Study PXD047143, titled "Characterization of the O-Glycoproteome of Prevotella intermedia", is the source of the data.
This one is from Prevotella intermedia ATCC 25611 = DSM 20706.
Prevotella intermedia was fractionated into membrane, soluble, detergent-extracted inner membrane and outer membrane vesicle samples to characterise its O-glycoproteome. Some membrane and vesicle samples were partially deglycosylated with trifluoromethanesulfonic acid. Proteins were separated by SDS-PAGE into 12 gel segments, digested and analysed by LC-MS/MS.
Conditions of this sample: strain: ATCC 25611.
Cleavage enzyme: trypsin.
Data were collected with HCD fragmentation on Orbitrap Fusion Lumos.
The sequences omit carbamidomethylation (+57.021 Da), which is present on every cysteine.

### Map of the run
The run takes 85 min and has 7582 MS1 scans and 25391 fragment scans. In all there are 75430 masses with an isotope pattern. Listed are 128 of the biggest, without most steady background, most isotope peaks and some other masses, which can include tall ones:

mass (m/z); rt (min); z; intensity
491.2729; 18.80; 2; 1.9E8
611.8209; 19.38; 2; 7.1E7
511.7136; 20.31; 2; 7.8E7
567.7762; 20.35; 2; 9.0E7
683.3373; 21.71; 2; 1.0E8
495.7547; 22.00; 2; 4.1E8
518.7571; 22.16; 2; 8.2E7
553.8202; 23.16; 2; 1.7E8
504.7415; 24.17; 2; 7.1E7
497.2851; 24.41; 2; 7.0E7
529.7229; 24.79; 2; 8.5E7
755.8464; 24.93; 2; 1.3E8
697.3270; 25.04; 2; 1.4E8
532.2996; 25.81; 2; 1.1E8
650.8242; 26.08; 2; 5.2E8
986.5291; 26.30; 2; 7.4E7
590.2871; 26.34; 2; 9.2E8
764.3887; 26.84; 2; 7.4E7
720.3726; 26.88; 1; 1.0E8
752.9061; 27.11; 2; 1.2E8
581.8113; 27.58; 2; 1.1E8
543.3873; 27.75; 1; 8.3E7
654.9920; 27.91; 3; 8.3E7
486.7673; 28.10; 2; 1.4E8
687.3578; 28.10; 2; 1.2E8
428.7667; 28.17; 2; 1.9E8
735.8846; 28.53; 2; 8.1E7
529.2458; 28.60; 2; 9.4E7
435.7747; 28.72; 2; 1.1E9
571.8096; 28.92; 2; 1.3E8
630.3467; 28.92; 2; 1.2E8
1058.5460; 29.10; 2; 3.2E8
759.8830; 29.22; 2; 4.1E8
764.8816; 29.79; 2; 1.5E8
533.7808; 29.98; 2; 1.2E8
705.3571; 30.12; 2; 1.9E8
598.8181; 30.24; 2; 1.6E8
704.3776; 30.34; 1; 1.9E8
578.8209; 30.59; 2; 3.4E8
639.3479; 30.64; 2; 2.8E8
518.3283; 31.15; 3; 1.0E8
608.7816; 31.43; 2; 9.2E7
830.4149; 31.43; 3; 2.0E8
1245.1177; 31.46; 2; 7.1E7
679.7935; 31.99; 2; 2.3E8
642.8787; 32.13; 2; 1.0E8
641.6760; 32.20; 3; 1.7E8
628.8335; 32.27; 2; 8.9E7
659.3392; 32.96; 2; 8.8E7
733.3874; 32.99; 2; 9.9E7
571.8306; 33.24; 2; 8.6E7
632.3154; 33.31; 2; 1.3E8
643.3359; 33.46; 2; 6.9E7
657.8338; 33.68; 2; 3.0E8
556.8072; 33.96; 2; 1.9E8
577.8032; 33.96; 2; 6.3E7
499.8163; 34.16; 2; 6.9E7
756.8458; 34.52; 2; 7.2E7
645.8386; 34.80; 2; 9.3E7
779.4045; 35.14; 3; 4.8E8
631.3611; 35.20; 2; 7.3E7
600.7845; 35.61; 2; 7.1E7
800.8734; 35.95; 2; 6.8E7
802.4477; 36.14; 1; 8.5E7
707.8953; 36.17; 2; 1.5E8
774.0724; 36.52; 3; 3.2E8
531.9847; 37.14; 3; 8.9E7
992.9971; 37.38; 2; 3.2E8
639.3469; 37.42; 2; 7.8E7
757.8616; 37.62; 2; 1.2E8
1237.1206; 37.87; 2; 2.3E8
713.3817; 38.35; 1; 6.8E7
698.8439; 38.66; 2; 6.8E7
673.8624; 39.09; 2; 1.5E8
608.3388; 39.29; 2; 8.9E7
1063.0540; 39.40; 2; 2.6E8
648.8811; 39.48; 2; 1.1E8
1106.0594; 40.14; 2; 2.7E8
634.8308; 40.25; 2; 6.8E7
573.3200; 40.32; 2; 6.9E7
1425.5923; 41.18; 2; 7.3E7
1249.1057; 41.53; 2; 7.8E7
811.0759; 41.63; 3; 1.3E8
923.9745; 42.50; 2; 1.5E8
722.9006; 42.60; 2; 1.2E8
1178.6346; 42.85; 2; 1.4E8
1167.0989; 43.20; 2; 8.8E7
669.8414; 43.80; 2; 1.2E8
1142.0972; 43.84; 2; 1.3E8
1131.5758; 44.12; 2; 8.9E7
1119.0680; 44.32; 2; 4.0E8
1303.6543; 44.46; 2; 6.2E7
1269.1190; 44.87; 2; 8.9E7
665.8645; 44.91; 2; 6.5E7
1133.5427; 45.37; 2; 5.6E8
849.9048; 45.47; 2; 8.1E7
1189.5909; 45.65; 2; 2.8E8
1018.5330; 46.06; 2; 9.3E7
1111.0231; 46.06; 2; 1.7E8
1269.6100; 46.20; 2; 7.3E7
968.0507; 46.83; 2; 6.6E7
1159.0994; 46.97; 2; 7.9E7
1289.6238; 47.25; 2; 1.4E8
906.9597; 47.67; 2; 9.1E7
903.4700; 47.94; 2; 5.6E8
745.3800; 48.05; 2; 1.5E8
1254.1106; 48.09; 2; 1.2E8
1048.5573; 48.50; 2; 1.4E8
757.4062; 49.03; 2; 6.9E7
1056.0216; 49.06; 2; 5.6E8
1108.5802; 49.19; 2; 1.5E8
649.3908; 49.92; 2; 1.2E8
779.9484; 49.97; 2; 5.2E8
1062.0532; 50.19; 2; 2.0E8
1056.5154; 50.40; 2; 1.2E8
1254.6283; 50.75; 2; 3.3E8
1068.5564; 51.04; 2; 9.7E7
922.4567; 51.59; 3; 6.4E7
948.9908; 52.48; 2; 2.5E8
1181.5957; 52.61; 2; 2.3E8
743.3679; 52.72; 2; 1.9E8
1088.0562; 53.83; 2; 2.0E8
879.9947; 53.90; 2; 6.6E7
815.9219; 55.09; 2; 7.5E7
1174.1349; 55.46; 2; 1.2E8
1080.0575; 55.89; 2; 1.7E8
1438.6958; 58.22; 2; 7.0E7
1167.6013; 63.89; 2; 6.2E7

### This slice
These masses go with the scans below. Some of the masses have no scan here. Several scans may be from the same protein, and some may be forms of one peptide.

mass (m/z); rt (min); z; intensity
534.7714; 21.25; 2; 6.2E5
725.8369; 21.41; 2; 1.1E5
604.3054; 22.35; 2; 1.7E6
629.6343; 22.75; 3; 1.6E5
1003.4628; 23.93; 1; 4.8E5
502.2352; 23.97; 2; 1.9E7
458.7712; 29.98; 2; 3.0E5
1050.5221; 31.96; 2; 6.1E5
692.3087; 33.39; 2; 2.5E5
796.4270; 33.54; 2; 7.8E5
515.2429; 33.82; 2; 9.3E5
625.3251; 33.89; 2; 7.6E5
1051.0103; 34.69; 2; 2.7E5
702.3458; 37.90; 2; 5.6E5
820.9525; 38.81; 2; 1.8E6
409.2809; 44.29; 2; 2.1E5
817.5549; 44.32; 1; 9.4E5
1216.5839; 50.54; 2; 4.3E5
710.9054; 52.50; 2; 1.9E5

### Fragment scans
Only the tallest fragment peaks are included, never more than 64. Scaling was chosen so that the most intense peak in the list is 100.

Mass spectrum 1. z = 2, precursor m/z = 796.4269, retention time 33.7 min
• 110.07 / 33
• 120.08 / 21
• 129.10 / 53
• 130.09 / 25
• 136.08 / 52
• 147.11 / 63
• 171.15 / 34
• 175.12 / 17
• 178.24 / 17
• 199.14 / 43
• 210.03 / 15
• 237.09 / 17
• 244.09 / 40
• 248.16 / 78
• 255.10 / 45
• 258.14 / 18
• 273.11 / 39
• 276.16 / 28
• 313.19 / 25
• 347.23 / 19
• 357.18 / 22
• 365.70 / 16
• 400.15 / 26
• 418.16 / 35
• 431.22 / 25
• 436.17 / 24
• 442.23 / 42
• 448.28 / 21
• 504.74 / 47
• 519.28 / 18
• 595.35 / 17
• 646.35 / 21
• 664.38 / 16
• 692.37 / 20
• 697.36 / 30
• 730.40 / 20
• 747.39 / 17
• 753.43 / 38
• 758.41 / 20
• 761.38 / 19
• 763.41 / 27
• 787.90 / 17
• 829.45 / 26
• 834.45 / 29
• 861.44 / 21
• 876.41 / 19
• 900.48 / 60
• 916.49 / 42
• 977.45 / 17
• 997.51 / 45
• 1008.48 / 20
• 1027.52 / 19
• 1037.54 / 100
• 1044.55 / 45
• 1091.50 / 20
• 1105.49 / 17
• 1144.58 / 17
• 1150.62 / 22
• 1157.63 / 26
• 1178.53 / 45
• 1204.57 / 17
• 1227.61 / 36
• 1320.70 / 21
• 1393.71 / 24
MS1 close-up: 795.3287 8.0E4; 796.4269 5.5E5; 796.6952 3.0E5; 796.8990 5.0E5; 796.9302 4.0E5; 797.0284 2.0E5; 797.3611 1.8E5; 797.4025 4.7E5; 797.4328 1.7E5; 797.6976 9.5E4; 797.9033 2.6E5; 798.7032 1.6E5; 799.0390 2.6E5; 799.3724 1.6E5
Annotated peaks: y1 +K (147.11); y2 +T (248.16); y3 +V (347.23); y4 +T (448.28); y5 +F (595.35); y6 +Y (758.41); y7 +A (829.45); y8 +A (900.48); y9 +H (1037.54); y9^2 (519.28); y10 +L (1150.62); y12 +NE (1393.71); y12^2 (697.36); b2 +VV (199.14); b3 +N (313.19); b4 +E (442.23); b6 +LH (692.37); b7 +A (763.41); b8 +A (834.45); b9 +Y (997.51); b10 +F (1144.58); y1-H2O (129.10); y1-NH3 (130.09); b11-H2O (1227.61); a2 (171.15); a6 (664.38); internal NE (244.09); internal NEL (357.18); Imm-H (110.07); Imm-F (120.08); Imm-Y (136.08)
Top candidate: VVNELHAAYFTVTK [confident, 99%]
Likely co-fragmented peptide: HVHVSGLMM[Oxidation]MASNTDDTEQIR, 3+, precursor 796.70. Ions: y1 (175.12); y5 (646.35); b7 (730.40); y6 (761.38); b8 (861.44); y7 (876.41); y8 (977.45); b9 (1008.48); y9 (1091.50); y10 (1178.53)

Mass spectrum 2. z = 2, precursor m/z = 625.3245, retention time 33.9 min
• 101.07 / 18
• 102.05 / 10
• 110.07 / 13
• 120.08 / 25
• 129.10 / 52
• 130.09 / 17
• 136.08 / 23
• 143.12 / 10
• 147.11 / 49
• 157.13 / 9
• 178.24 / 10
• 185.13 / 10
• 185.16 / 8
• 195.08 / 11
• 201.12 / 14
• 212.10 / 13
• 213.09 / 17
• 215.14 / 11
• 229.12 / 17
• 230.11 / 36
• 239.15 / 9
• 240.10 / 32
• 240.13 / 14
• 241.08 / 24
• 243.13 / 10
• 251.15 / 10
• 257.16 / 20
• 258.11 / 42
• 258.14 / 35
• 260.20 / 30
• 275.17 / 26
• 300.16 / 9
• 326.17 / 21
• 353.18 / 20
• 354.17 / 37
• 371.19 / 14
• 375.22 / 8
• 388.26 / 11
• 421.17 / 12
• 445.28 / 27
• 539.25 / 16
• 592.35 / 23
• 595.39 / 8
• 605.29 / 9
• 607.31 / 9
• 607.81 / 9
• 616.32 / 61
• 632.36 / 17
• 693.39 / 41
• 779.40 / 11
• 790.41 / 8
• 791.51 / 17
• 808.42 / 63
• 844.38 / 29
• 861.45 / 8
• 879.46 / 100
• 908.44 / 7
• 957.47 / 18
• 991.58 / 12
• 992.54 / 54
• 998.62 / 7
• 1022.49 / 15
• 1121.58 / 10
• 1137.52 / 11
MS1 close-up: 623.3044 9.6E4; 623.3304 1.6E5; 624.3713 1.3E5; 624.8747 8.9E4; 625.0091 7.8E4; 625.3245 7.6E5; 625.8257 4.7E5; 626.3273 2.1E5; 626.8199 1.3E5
Annotated peaks: y1 +K (147.11); y2 +Q (275.17); y3 +I (388.26); y4 +G (445.28); y5 +F (592.35); y6 +T (693.39); y7 +D (808.42); y8 +A (879.46); y9 +I (992.54); y10 +E (1121.58); b2 +QE (258.11); b3 +I (371.19); y1-H2O (129.10); y1-NH3 (130.09); y2-H2O (257.16); y2-NH3 (258.14); y7-H2O (790.41); y8-H2O (861.45); b2-H2O (240.10); b2-NH3 (241.08); b3-H2O (353.18); b3-NH3 (354.17); b5-H2O (539.25); b8-H2O (844.38); b9-H2O (957.47); a1 (101.07); a2 (230.11); p-H2O^2 (616.32); internal IA-CO (157.13); internal IA (185.13); internal EI-CO (215.14); internal EI (243.13); internal IAD (300.16); internal DTFG (421.17); Imm-E (102.05); Imm-F (120.08)
Top candidate: QEIADTFGIQK [confident, 99%]
Likely co-fragmented peptide: LDNEM[Oxidation]SVADLK, 2+, precursor 625.80. Ions: b2 (229.12); y2 (260.20); y3 (375.22); y6 (632.36); y7 (779.40); y8 (908.44); y9 (1022.49); y10 (1137.52)

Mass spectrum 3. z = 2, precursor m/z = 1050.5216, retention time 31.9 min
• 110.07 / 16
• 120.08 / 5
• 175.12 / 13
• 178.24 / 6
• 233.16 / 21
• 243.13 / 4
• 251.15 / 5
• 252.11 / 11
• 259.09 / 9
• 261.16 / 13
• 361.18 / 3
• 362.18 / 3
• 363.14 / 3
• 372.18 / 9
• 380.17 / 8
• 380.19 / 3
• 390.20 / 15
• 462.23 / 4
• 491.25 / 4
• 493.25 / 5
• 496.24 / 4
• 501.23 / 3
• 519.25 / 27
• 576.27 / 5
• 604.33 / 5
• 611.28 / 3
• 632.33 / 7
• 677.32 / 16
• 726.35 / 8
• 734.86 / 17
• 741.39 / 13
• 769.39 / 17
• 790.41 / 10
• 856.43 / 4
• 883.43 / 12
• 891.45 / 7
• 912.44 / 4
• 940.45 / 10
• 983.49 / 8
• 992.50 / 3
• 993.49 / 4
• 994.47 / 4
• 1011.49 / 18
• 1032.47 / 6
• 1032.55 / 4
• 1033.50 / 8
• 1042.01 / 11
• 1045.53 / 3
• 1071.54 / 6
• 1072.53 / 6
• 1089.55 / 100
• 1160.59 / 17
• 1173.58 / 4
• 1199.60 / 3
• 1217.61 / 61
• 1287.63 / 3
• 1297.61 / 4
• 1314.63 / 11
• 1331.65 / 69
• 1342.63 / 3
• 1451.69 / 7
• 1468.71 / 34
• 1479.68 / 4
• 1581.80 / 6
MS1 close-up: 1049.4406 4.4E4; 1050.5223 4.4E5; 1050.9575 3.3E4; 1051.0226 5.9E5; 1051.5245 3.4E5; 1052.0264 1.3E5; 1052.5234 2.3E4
Annotated peaks: y1 +R (175.12); y3 +GE (361.18); y4 +T (462.23); y5 +N (576.27); y6 +T (677.32); y7 +I (790.41); y8 +T (891.45); y9 +T (992.50); y10 +P (1089.55); y11 +A (1160.59); y12 +G (1217.61); y13 +N (1331.65); y14 +H (1468.71); y14^2 (734.86); y15 +L (1581.80); b2 +FI (261.16); b3 +E (390.20); b4 +E (519.25); b5 +L (632.33); b6 +H (769.39); b7 +N (883.43); b8 +G (940.45); b9 +A (1011.49); y10-H2O (1071.54); y10-NH3 (1072.53); y12-H2O (1199.60); y13-NH3 (1314.63); y14-NH3 (1451.69); y14-NH3^2 (726.35); b4-H2O (501.23); b9-NH3 (994.47); a2 (233.16); a4 (491.25); a5 (604.33); a6 (741.39); a9 (983.49); p-NH3^2 (1042.01); internal IE (243.13); internal LH (251.15); internal HN (252.11); internal EE (259.09); internal ELH-H2O (362.18); internal IEE (372.18); internal HNGA (380.17); internal ELH (380.19); Imm-H (110.07); Imm-F (120.08)
Top candidate: FIEELHNGAPTTITNTGER [confident, 99%]

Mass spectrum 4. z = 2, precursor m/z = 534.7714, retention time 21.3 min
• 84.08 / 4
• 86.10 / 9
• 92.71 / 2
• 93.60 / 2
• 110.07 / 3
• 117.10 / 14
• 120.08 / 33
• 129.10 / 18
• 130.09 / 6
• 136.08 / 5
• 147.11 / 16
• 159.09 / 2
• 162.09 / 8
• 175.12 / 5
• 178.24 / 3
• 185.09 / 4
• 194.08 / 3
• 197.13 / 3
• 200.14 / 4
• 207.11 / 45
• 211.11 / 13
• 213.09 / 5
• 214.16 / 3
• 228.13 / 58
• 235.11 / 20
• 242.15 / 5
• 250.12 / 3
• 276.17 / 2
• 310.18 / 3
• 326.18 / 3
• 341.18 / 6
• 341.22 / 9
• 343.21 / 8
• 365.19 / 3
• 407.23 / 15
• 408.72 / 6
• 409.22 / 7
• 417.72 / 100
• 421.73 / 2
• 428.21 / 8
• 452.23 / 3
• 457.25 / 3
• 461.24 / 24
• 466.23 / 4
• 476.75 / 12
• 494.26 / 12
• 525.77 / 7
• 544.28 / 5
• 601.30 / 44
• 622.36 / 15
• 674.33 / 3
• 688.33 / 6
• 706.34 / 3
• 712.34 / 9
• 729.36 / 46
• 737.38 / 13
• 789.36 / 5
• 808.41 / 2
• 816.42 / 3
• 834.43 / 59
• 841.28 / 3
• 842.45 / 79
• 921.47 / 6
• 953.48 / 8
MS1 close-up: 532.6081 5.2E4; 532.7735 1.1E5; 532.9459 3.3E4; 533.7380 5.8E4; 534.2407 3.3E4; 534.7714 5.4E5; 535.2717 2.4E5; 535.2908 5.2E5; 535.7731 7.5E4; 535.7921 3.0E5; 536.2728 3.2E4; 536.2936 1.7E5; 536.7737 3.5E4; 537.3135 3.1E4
Annotated peaks: y1 +K (147.11); y2 +Y (310.18); y3 +P (407.23); y4 +S (494.26); y5 +K (622.36); y6 +D (737.38); y7 +P (834.43); y7^2 (417.72); y8 +S (921.47); y8^2 (461.24); b2 +FS (235.11); y1-H2O (129.10); y1-NH3 (130.09); y7-H2O (816.42); y7-H2O^2 (408.72); y8-H2O^2 (452.23); a2 (207.11); p-H2O^2 (525.77); internal SP (185.09); internal PD (213.09); internal PDK (341.18); internal SPDK (428.21); internal PDKSPY (688.33); Imm-K-NH3 (84.08); Imm-F (120.08); Imm-Y (136.08)
Top candidate: FSPDKSPYK [confident, 99%]

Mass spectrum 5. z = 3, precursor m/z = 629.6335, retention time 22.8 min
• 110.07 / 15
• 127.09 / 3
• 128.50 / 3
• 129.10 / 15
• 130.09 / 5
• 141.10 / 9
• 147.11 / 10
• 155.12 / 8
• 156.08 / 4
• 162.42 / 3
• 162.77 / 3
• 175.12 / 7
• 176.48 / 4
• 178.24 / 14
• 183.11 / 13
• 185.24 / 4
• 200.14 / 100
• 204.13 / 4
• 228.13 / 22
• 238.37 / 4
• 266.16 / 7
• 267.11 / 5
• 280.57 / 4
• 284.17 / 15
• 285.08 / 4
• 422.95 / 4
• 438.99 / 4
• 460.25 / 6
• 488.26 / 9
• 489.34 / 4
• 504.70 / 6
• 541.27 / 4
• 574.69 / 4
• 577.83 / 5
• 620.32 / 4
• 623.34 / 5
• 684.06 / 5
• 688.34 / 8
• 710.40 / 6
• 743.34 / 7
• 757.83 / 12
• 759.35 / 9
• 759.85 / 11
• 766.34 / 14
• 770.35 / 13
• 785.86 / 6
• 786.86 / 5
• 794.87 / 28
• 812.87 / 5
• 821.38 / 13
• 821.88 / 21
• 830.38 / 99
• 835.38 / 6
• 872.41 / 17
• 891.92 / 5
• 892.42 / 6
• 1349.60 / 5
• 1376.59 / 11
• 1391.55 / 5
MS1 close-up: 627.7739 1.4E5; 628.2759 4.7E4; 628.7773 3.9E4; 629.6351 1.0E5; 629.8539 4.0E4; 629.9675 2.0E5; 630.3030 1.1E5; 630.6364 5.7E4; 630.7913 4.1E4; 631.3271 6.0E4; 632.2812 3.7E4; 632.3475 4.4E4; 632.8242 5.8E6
Annotated peaks: y1 +K (147.11); y2 +H (284.17); y4 +QE (541.27); y5 +F (688.34); y11^2 (759.35); y12^2 +A (794.87); y13^2 +A (830.38); b2 +NI (228.13); y1-H2O (129.10); y1-NH3 (130.09); y2-H2O (266.16); y6-H2O (872.41); y12-H2O^2 (785.86); y13-H2O^2 (821.38); y13-NH3^2 (821.88); a2 (200.14); internal EH (267.11); Imm-H (110.07); y11^2 13C (759.85)
Top candidate: NIAANNNREW[Oxidation]FQEHK [likely, 70%]

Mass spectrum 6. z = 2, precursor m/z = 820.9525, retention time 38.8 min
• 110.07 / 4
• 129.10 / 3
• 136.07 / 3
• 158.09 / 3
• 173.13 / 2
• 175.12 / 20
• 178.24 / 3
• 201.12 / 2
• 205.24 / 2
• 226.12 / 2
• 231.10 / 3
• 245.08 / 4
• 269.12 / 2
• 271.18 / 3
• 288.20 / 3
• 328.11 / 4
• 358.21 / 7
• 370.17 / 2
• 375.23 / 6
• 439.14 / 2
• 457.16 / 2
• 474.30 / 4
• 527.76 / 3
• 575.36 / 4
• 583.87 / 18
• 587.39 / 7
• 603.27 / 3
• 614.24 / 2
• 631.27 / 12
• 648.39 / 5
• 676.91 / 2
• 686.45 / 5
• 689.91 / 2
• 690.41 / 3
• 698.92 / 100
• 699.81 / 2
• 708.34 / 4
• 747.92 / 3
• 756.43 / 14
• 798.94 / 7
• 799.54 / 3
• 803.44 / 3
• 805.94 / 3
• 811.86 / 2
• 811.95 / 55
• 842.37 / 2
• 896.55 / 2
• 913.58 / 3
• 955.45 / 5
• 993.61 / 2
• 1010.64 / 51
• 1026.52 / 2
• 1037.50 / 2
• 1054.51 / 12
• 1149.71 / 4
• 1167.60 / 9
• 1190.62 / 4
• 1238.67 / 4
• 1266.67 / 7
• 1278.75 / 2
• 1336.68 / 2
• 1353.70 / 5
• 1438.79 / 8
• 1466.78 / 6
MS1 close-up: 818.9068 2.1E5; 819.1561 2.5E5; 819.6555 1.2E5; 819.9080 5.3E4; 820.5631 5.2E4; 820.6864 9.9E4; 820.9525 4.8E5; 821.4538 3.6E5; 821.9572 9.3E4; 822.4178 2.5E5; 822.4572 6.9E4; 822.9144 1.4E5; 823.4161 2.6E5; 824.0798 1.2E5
Annotated peaks: y1 +R (175.12); y2 +L (288.20); y3 +S (375.23); y4 +V (474.30); y5 +L (587.39); y6 +V (686.45); y7 +L (799.54); y8 +N (913.58); y9 +P (1010.64); y10^2 +R (583.87); y11^2 +E (648.39); y12^2 +T (698.92); y13^2 +D (756.43); b2 +ED (245.08); b5 +TER (631.27); b7 +PN (842.37); b8 +L (955.45); b9 +V (1054.51); b9^2 (527.76); b10 +L (1167.60); b11 +V (1266.67); b12 +S (1353.70); b13 +L (1466.78); y1-NH3 (158.09); y2-NH3 (271.18); y3-NH3 (358.21); y8-NH3 (896.55); y9-NH3 (993.61); y10-NH3 (1149.71); y10-NH3^2 (575.36); y11-NH3 (1278.75); y12-H2O^2 (689.91); y12-NH3^2 (690.41); y13-NH3^2 (747.92); b3-H2O (328.11); b4-H2O (457.16); b5-NH3 (614.24); b9-NH3 (1037.50); b12-NH3 (1336.68); a5 (603.27); a9 (1026.52); a11 (1238.67); a13 (1438.79); p-H2O^2 (811.95); internal SL-CO (173.13); internal SL (201.12); internal TE (231.10)
Top candidate: EDTERPNLVLVSLR [confident, 99%]

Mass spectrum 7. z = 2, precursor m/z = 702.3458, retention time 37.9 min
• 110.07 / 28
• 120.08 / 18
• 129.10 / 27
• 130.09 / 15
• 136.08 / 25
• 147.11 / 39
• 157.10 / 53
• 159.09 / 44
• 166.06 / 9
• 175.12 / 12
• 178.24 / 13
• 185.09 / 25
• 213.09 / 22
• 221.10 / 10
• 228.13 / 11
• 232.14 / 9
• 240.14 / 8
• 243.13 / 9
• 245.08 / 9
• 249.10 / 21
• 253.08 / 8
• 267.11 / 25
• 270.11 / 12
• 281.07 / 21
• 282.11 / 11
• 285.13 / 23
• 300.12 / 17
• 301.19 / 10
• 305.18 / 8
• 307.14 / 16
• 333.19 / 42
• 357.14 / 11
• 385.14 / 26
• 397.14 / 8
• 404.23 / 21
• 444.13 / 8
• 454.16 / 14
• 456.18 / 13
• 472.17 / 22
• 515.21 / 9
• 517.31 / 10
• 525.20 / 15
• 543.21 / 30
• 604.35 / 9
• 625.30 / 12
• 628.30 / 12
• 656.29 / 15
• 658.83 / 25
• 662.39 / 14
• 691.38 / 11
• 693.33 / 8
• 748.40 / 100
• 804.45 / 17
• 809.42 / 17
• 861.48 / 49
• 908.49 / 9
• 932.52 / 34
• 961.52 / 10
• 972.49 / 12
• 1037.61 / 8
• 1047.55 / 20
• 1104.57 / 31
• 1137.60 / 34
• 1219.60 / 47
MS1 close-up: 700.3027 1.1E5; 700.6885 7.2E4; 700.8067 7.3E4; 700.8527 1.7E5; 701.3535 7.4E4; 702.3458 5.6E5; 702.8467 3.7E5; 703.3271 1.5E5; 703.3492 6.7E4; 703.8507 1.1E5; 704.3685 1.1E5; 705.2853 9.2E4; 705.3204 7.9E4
Annotated peaks: y1 +K (147.11); y2 +W (333.19); y3 +A (404.23); y4 +L (517.31); y5 +S (604.35); y6 +S (691.38); y7 +G (748.40); y8 +I (861.48); y9 +A (932.52); y10 +D (1047.55); y11 +G (1104.57); y12 +D (1219.60); y13^2 +P (658.83); b2 +SP (185.09); b3 +D (300.12); b4 +G (357.14); b5 +D (472.17); b6 +A (543.21); b7 +I (656.29); y1-H2O (129.10); y1-NH3 (130.09); b3-H2O (282.11); b5-H2O (454.16); b6-H2O (525.20); a2 (157.10); a6 (515.21); a7 (628.30); internal PD (213.09); internal PDG (270.11); internal PDGD (385.14); internal PDGDA (456.18); Imm-W (159.09)
Top candidate: SPDGDAIGSSLAWK [confident, 99%]

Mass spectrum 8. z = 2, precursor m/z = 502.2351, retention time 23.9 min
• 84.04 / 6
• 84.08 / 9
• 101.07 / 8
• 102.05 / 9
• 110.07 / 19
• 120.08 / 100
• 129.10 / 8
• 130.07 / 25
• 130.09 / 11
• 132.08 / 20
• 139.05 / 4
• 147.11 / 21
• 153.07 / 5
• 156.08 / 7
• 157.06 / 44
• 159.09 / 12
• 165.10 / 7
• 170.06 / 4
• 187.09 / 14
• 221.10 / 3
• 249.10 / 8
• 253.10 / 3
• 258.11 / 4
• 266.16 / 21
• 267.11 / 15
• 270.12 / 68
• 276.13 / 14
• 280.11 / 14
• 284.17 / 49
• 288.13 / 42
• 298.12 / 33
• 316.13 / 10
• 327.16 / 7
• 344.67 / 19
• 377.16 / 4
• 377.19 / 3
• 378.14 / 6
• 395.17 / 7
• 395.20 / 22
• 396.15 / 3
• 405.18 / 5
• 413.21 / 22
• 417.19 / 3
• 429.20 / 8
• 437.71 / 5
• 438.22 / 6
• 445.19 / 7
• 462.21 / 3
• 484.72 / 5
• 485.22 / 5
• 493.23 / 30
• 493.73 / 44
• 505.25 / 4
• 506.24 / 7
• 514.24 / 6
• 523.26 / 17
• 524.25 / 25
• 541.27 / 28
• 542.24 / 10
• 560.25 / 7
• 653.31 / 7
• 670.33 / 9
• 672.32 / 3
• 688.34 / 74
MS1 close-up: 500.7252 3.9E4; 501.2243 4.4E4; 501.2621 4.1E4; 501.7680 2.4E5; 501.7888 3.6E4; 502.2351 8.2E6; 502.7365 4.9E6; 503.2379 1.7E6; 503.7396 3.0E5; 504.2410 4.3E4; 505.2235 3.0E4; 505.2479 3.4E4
Annotated peaks: y1 +K (147.11); y2 +H (284.17); y3 +E (413.21); y4 +Q (541.27); y5 +F (688.34); y5^2 (344.67); y6^2 +W (437.71); b2 +EW (316.13); y1-H2O (129.10); y1-NH3 (130.09); y2-H2O (266.16); y3-H2O (395.20); y4-H2O (523.26); y4-NH3 (524.25); y5-H2O (670.33); y6-NH3^2 (429.20); b2-H2O (298.12); b3-H2O (445.19); a1 (102.05); a2 (288.13); p-H2O^2 (493.23); internal EH-H2O (249.10); internal QE (258.11); internal EH (267.11); internal FQ (276.13); internal QEH-H2O (377.16); internal QEH (395.17); internal FQE (405.18); internal WFQ (462.21); internal FQEH (542.24); Imm-E-H2O (84.04); Imm-K-NH3 (84.08); Imm-Q (101.07); Imm-H (110.07); Imm-F (120.08); Imm-W (159.09)
Top candidate: EWFQEHK [confident, 99%]

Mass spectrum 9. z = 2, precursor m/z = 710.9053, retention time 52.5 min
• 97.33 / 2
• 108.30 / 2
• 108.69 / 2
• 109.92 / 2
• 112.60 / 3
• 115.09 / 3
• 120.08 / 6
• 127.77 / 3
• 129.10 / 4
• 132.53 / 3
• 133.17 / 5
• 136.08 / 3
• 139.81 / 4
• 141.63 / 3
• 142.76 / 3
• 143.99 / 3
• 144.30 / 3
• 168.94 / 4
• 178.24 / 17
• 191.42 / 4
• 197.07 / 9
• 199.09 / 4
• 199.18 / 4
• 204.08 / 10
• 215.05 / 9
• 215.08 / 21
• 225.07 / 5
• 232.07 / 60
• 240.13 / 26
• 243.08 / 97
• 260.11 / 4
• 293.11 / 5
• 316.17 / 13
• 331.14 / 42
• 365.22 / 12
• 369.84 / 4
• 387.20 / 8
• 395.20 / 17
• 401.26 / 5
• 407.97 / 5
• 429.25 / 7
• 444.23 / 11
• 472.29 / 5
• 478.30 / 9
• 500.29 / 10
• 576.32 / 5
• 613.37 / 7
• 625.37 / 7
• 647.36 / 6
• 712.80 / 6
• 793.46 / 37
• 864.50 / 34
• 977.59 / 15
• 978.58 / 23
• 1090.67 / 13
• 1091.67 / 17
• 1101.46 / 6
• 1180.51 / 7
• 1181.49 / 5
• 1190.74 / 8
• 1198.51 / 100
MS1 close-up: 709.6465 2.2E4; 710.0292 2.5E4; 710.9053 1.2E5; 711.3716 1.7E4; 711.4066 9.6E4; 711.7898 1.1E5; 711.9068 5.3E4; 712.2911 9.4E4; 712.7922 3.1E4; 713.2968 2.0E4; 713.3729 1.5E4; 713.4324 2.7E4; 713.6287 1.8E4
Annotated peaks: y3 +FAK (365.22); y4 +I (478.30); y5 +F (625.37); y7 +PA (793.46); y8 +A (864.50); y9 +I (977.59); y10 +L (1090.67); b2 +AC (232.07); b3 +V (331.14); b4 +L (444.23); y1-H2O (129.10); a2 (204.08); internal APA (240.13); internal PAF (316.17); internal APAF (387.20); internal PAFI (429.25); internal PAFIF (576.32); internal PAFIFA (647.36); Imm-F (120.08); y10 13C (1091.67)
Top candidate: ACVLIAPAFIFAK [confident, 99%]

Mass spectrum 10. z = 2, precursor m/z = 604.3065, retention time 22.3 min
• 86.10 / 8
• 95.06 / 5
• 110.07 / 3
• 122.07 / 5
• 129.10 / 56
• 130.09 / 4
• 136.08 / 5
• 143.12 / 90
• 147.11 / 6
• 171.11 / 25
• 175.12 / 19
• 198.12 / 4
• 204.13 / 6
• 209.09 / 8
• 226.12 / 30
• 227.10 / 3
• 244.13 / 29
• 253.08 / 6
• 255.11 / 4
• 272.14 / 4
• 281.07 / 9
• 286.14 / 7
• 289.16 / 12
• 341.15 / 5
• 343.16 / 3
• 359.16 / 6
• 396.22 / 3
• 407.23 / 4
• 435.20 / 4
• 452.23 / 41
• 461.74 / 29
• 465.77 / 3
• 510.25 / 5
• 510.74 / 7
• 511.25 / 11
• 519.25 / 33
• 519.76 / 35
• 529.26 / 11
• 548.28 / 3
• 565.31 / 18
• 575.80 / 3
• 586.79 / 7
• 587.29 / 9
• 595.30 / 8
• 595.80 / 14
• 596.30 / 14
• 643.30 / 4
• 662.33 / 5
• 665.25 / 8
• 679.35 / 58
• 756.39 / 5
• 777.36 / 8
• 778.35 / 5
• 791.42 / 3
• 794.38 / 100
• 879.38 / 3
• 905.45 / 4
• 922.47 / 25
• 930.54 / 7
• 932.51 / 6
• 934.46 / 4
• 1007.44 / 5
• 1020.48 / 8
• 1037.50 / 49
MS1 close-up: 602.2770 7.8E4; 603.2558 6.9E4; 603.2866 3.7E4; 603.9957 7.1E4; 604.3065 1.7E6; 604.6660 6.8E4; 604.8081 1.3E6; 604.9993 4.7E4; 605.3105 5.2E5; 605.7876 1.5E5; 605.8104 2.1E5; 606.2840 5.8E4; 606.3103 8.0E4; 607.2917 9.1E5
Annotated peaks: y1 +R (175.12); y2 +N (289.16); y3 +Y (452.23); y4 +I (565.31); y5 +N (679.35); y6 +D (794.38); y7 +K (922.47); y7^2 (461.74); y8 +D (1037.50); y8^2 (519.25); y9^2 +I (575.80); b2 +GI (171.11); b3 +D (286.14); b5 +KD (529.26); b6 +N (643.30); b7 +I (756.39); y2-NH3 (272.14); y3-NH3 (435.20); y4-NH3 (548.28); y5-NH3 (662.33); y6-NH3 (777.36); y7-NH3 (905.45); y8-NH3 (1020.48); y8-H2O^2 (510.25); y8-NH3^2 (510.74); b4-H2O (396.22); b5-H2O (511.25); a2 (143.12); p-H2O^2 (595.30); p-NH3^2 (595.80); internal DK (244.13); internal DNI (343.16); internal DKD (359.16); Imm-L/I (86.10); Imm-Y (136.08); y8^2 13C (519.76); p-NH3^2 13C (596.30)
Top candidate: GIDKDNIYNR [confident, 99%]

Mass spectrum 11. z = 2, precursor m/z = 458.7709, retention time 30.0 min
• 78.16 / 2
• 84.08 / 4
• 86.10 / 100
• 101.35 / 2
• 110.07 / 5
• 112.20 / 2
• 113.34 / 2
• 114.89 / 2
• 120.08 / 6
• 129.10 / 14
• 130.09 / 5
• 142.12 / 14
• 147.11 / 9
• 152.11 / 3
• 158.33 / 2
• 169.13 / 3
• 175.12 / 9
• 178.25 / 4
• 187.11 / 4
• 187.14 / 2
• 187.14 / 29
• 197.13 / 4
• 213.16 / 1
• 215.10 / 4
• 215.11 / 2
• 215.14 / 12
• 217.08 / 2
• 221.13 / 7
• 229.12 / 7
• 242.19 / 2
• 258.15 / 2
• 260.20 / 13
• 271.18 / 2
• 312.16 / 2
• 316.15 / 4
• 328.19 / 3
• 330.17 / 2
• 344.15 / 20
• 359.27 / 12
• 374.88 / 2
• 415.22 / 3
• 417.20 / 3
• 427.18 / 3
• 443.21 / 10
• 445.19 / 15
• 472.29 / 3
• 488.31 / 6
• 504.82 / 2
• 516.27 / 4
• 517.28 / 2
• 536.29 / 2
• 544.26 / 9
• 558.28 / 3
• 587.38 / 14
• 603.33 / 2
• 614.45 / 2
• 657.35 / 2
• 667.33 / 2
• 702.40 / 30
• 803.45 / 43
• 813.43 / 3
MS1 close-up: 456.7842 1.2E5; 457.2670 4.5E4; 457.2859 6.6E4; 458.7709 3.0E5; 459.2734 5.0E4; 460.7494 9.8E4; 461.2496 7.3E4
Annotated peaks: y1 +K (147.11); y2 +I (260.20); y5 +AE[Methyl]L (587.38); y6 +D (702.40); y7 +T (803.45); b2 +LT (215.14); b3 +D (330.17); b5 +AE[Methyl] (544.26); b6 +L (657.35); y1-H2O (129.10); y1-NH3 (130.09); y2-H2O (242.19); b2-H2O (197.13); b3-H2O (312.16); a2 (187.14); a5 (516.27); internal AE[Methyl]-CO (187.11); internal AE[Methyl] (215.10); internal TD (217.08); internal AE[Methyl]L (328.19); internal DAE[Methyl]L (443.21); Imm-K-NH3 (84.08); Imm-L/I (86.10)
Top candidate: LTDAE[Methyl]LIK [likely, 80%]

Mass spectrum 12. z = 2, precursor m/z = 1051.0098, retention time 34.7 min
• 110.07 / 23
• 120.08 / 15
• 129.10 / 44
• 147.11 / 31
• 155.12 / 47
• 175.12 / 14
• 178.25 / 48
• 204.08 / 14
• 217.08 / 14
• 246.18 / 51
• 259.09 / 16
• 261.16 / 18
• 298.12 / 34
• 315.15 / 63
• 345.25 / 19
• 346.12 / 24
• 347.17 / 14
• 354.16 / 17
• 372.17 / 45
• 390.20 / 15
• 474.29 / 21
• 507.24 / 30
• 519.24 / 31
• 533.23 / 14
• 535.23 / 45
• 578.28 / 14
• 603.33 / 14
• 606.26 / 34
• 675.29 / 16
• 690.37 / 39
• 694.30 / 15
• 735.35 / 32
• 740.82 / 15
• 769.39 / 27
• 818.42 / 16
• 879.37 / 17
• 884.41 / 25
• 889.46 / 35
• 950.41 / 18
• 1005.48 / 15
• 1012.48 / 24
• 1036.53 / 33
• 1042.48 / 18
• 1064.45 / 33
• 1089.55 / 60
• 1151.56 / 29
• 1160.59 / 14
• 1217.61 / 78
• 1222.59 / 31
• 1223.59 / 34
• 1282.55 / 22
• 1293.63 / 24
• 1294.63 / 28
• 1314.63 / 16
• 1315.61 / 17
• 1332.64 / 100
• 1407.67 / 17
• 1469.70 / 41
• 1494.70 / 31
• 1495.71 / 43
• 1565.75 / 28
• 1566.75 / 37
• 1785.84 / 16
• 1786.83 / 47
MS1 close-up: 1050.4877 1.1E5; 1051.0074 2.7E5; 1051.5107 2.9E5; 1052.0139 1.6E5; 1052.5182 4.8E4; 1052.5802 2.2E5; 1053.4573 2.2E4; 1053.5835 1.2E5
Compared with scan 3, this peptide measures about 0.98 Da heavier. The peaks in common include that scan's b2, b3, b4, b6, y1, y10, y11 and y12. Moved by the same mass, divided by the ion's charge: that scan's b7 to 884.41, b9 to 1012.48, y13 to 1332.64, y14 to 1469.70, y14^2 to 735.35.
Annotated peaks: y1 +R (175.12); y10 (1089.55); y11 +A (1160.59); y12 +G (1217.61); y13 +N[Deamidated] (1332.64); y14 +H (1469.70); y14^2 (735.35); b2 +FI (261.16); b3 +E (390.20); b4 +E (519.24); b6 +LH (769.39); b7 +N[Deamidated] (884.41); b9 +GA (1012.48); y13-H2O (1314.63); y13-NH3 (1315.61); y15-NH3 (1565.75); b13-NH3 (1407.67); Imm-H (110.07); Imm-F (120.08); y15-NH3 13C (1566.75)
Top candidate: FIEELHN[Deamidated]GAPTTITNTGER [confident, 99%]

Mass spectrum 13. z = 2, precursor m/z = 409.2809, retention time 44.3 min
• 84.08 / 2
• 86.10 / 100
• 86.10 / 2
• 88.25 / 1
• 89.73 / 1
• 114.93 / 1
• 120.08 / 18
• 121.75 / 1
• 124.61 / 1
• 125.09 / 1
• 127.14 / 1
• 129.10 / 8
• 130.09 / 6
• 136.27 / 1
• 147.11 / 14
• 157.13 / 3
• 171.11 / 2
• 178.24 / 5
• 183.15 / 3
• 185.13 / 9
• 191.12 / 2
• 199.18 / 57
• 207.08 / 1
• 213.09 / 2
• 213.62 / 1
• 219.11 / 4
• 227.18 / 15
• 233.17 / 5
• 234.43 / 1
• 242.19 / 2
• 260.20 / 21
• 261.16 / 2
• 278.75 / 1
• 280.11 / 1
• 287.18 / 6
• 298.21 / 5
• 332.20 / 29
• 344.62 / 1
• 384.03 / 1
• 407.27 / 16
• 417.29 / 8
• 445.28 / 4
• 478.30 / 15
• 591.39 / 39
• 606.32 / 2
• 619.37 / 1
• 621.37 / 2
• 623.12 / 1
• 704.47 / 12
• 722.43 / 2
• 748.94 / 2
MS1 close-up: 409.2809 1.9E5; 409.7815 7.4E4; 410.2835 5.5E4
Annotated peaks: y1 +K (147.11); y2 +L (260.20); y3 +F (407.27); y4 +A (478.30); y5 +L (591.39); y6 +I (704.47); b2 +II (227.18); y1-H2O (129.10); y1-NH3 (130.09); y2-H2O (242.19); a2 (199.18); internal LA-CO (157.13); internal LA (185.13); internal AF-CO (191.12); internal AF (219.11); internal FL-CO (233.17); internal FL (261.16); internal ILA (298.21); internal LAF (332.20); internal ILAF (445.28); Imm-K-NH3 (84.08); Imm-L/I (86.10); Imm-F (120.08)
Top candidate: IILAFLK [confident, 98%]

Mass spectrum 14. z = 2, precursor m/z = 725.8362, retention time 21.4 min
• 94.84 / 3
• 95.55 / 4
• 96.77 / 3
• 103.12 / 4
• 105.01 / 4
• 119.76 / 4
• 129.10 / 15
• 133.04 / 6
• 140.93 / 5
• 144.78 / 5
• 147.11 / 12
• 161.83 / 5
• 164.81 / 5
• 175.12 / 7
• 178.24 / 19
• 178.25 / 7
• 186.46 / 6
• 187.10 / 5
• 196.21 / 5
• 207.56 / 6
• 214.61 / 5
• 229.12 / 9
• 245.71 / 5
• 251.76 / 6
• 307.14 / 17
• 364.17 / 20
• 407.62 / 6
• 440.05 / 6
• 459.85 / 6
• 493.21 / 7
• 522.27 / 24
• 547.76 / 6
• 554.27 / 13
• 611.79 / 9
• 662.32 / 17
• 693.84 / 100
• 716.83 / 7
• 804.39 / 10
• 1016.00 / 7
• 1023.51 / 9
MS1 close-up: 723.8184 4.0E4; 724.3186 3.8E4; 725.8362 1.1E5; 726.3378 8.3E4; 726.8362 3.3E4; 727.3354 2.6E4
Annotated peaks: y1 +K (147.11); y2 +C (307.14); y3 +G (364.17); y4 +E (493.21); y7 +PTL (804.39); y9^2 +M[Oxidation]R (554.27); y10^2 +D (611.79); b2 +VE (229.12); y1-H2O (129.10); y9-CH4SO^2 (522.27); b9-CH4SO (1023.51); p-CH4SO^2 (693.84); p-H2O^2 (716.83); Imm-C(cam) (133.04)
Top candidate: VEDM[Oxidation]RPTLEGCK [confident, 99%]

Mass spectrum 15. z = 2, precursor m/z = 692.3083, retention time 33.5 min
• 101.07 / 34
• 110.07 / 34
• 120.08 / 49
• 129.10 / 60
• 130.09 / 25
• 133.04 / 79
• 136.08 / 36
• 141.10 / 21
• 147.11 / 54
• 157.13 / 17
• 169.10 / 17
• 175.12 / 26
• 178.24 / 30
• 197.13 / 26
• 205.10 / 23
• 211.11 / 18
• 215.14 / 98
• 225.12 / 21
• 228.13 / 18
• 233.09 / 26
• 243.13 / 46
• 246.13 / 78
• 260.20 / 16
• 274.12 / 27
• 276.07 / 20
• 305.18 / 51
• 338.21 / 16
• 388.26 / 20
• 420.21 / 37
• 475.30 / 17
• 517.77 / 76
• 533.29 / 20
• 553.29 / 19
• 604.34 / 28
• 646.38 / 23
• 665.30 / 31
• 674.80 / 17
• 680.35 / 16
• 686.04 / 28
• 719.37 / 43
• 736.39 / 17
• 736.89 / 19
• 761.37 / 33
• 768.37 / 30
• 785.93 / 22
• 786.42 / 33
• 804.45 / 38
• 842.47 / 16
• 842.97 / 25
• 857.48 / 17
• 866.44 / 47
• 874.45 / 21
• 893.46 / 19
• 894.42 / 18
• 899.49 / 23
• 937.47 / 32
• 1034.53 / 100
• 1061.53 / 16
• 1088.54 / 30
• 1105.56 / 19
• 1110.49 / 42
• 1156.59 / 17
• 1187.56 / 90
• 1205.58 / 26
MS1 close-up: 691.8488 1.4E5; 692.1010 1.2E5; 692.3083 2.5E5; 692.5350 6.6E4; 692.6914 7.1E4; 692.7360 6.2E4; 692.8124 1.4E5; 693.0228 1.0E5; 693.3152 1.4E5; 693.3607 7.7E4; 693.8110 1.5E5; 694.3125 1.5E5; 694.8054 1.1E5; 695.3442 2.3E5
Annotated peaks: y1 +K (147.11); y2 +I (260.20); y4 +GA (388.26); y8 (894.42); y10 +SE (1110.49); b2 +CL (274.12); y1-H2O (129.10); y1-NH3 (130.09); y11-H2O (1205.58); a1 (133.04); a2 (246.13); Imm-F (120.08)
Top candidate: CLSEFEDN[Deamidated]GAIK [likely, 75%]

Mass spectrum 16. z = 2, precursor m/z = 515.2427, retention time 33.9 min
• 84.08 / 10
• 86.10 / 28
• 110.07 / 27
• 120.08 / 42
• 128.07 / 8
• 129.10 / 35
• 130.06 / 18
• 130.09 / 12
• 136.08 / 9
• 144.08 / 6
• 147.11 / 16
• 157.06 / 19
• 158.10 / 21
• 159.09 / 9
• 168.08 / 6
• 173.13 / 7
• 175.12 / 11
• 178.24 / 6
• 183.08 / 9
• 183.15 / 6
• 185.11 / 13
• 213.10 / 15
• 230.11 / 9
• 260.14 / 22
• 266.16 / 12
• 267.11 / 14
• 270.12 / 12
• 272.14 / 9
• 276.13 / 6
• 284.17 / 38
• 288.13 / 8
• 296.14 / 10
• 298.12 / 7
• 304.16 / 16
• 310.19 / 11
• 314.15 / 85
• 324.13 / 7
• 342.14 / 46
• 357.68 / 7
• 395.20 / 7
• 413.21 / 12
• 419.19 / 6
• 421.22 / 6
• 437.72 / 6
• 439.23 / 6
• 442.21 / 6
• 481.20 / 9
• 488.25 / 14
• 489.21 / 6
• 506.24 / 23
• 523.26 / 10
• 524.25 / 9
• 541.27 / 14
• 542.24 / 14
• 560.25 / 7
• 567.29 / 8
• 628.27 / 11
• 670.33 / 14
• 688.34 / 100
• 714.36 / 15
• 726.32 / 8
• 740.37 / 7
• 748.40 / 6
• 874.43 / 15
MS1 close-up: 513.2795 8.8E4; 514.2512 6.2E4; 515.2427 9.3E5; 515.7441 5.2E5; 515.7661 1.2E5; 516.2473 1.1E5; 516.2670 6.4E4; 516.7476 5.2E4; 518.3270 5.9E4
Against scan 8, the neutral mass is about 26.02 Da heavier. Shared peaks include that scan's y1, y2, y3, y4, y5 and y6^2. Moved by the same mass: scan 8's b2 to 342.14.
Annotated peaks: y1 +K (147.11); y2 +H (284.17); y3 +E (413.21); y4 +Q (541.27); y5 +F (688.34); y6 +W (874.43); y6^2 (437.72); b2 +[Delta:H(2)C(2)]-EW (342.14); b3 +F (489.21); y1-H2O (129.10); y1-NH3 (130.09); y2-H2O (266.16); y3-H2O (395.20); y4-H2O (523.26); y4-NH3 (524.25); y5-H2O (670.33); b2-H2O (324.13); a1 (128.07); a2 (314.15); p-H2O^2 (506.24); internal EH (267.11); internal FQ (276.13); internal FQEH (542.24); Imm-K-NH3 (84.08); Imm-H (110.07); Imm-F (120.08); Imm-W (159.09)
Top candidate: [Delta:H(2)C(2)]-EWFQEHK [probable, 90%]

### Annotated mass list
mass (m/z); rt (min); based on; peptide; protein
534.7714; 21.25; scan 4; FSPDKSPYK; DUF2461 domain-containing protein (A0AAJ3V8Q6)
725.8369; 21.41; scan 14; VEDM[Oxidation]RPTLEGCK; DHH family phosphoesterase (A0A2M8M3F7)
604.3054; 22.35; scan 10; GIDKDNIYNR; DHH family phosphoesterase (A0A2M8M3F7)
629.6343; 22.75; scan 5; NIAANNNREW[Oxidation]FQEHK (uncertain); DUF2461 domain-containing protein (A0AAJ3V8Q6), if the peptide is right
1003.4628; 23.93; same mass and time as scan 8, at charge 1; EWFQEHK; DUF2461 domain-containing protein (A0AAJ3V8Q6)
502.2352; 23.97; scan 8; EWFQEHK; DUF2461 domain-containing protein (A0AAJ3V8Q6)
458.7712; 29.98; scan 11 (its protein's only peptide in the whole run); LTDAE[Methyl]LIK (uncertain); Uncharacterized protein (A0A2M8M337), if the peptide is right (rests on one peptide)
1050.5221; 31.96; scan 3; FIEELHNGAPTTITNTGER; Uncharacterized protein (A0A2M8MB78)
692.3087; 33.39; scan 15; CLSEFEDN[Deamidated]GAIK (uncertain); Crp/Fnr family transcriptional regulator (A0A2A6EGC1), if the peptide is right
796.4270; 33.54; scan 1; VVNELHAAYFTVTK; DHH family phosphoesterase (A0A2M8M3F7)
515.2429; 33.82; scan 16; [Delta:H(2)C(2)]-EWFQEHK; DUF2461 domain-containing protein (A0AAJ3V8Q6)
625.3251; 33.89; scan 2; QEIADTFGIQK; Crp/Fnr family transcriptional regulator (A0A2A6EGC1)
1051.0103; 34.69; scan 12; FIEELHN[Deamidated]GAPTTITNTGER; Uncharacterized protein (A0A2M8MB78)
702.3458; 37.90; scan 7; SPDGDAIGSSLAWK; DHH family phosphoesterase (A0A2M8M3F7)
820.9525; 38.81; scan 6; EDTERPNLVLVSLR; DHH family phosphoesterase (A0A2M8M3F7)
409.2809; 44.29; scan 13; IILAFLK; DUF2461 domain-containing protein (A0AAJ3V8Q6)
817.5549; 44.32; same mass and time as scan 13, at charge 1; IILAFLK; DUF2461 domain-containing protein (A0AAJ3V8Q6)
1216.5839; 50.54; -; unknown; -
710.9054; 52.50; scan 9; ACVLIAPAFIFAK; Crp/Fnr family transcriptional regulator (A0A2A6EGC1)

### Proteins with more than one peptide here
- Scans 1, 6, 7, 10 and 14: 5 peptides of DHH family phosphoesterase (CUB97_10150, A0A2M8M3F7). These scans cover residues 31-44, 107-118, 202-211, 234-247 and 281-294 of its 347 residues.
- Scans 2 and 9: 2 peptides of Crp/Fnr family transcriptional regulator (CLI71_02930, A0A2A6EGC1). These scans cover residues 80-92 and 180-190 of its 222 residues. Scan 15 may belong here too.
- Scans 4, 8, 13 and 16: 3 peptides of DUF2461 domain-containing protein (CTI16_08645, A0AAJ3V8Q6). These scans cover residues 5-11, 20-26 and 72-80 of its 236 residues. Scan 5 may belong here too.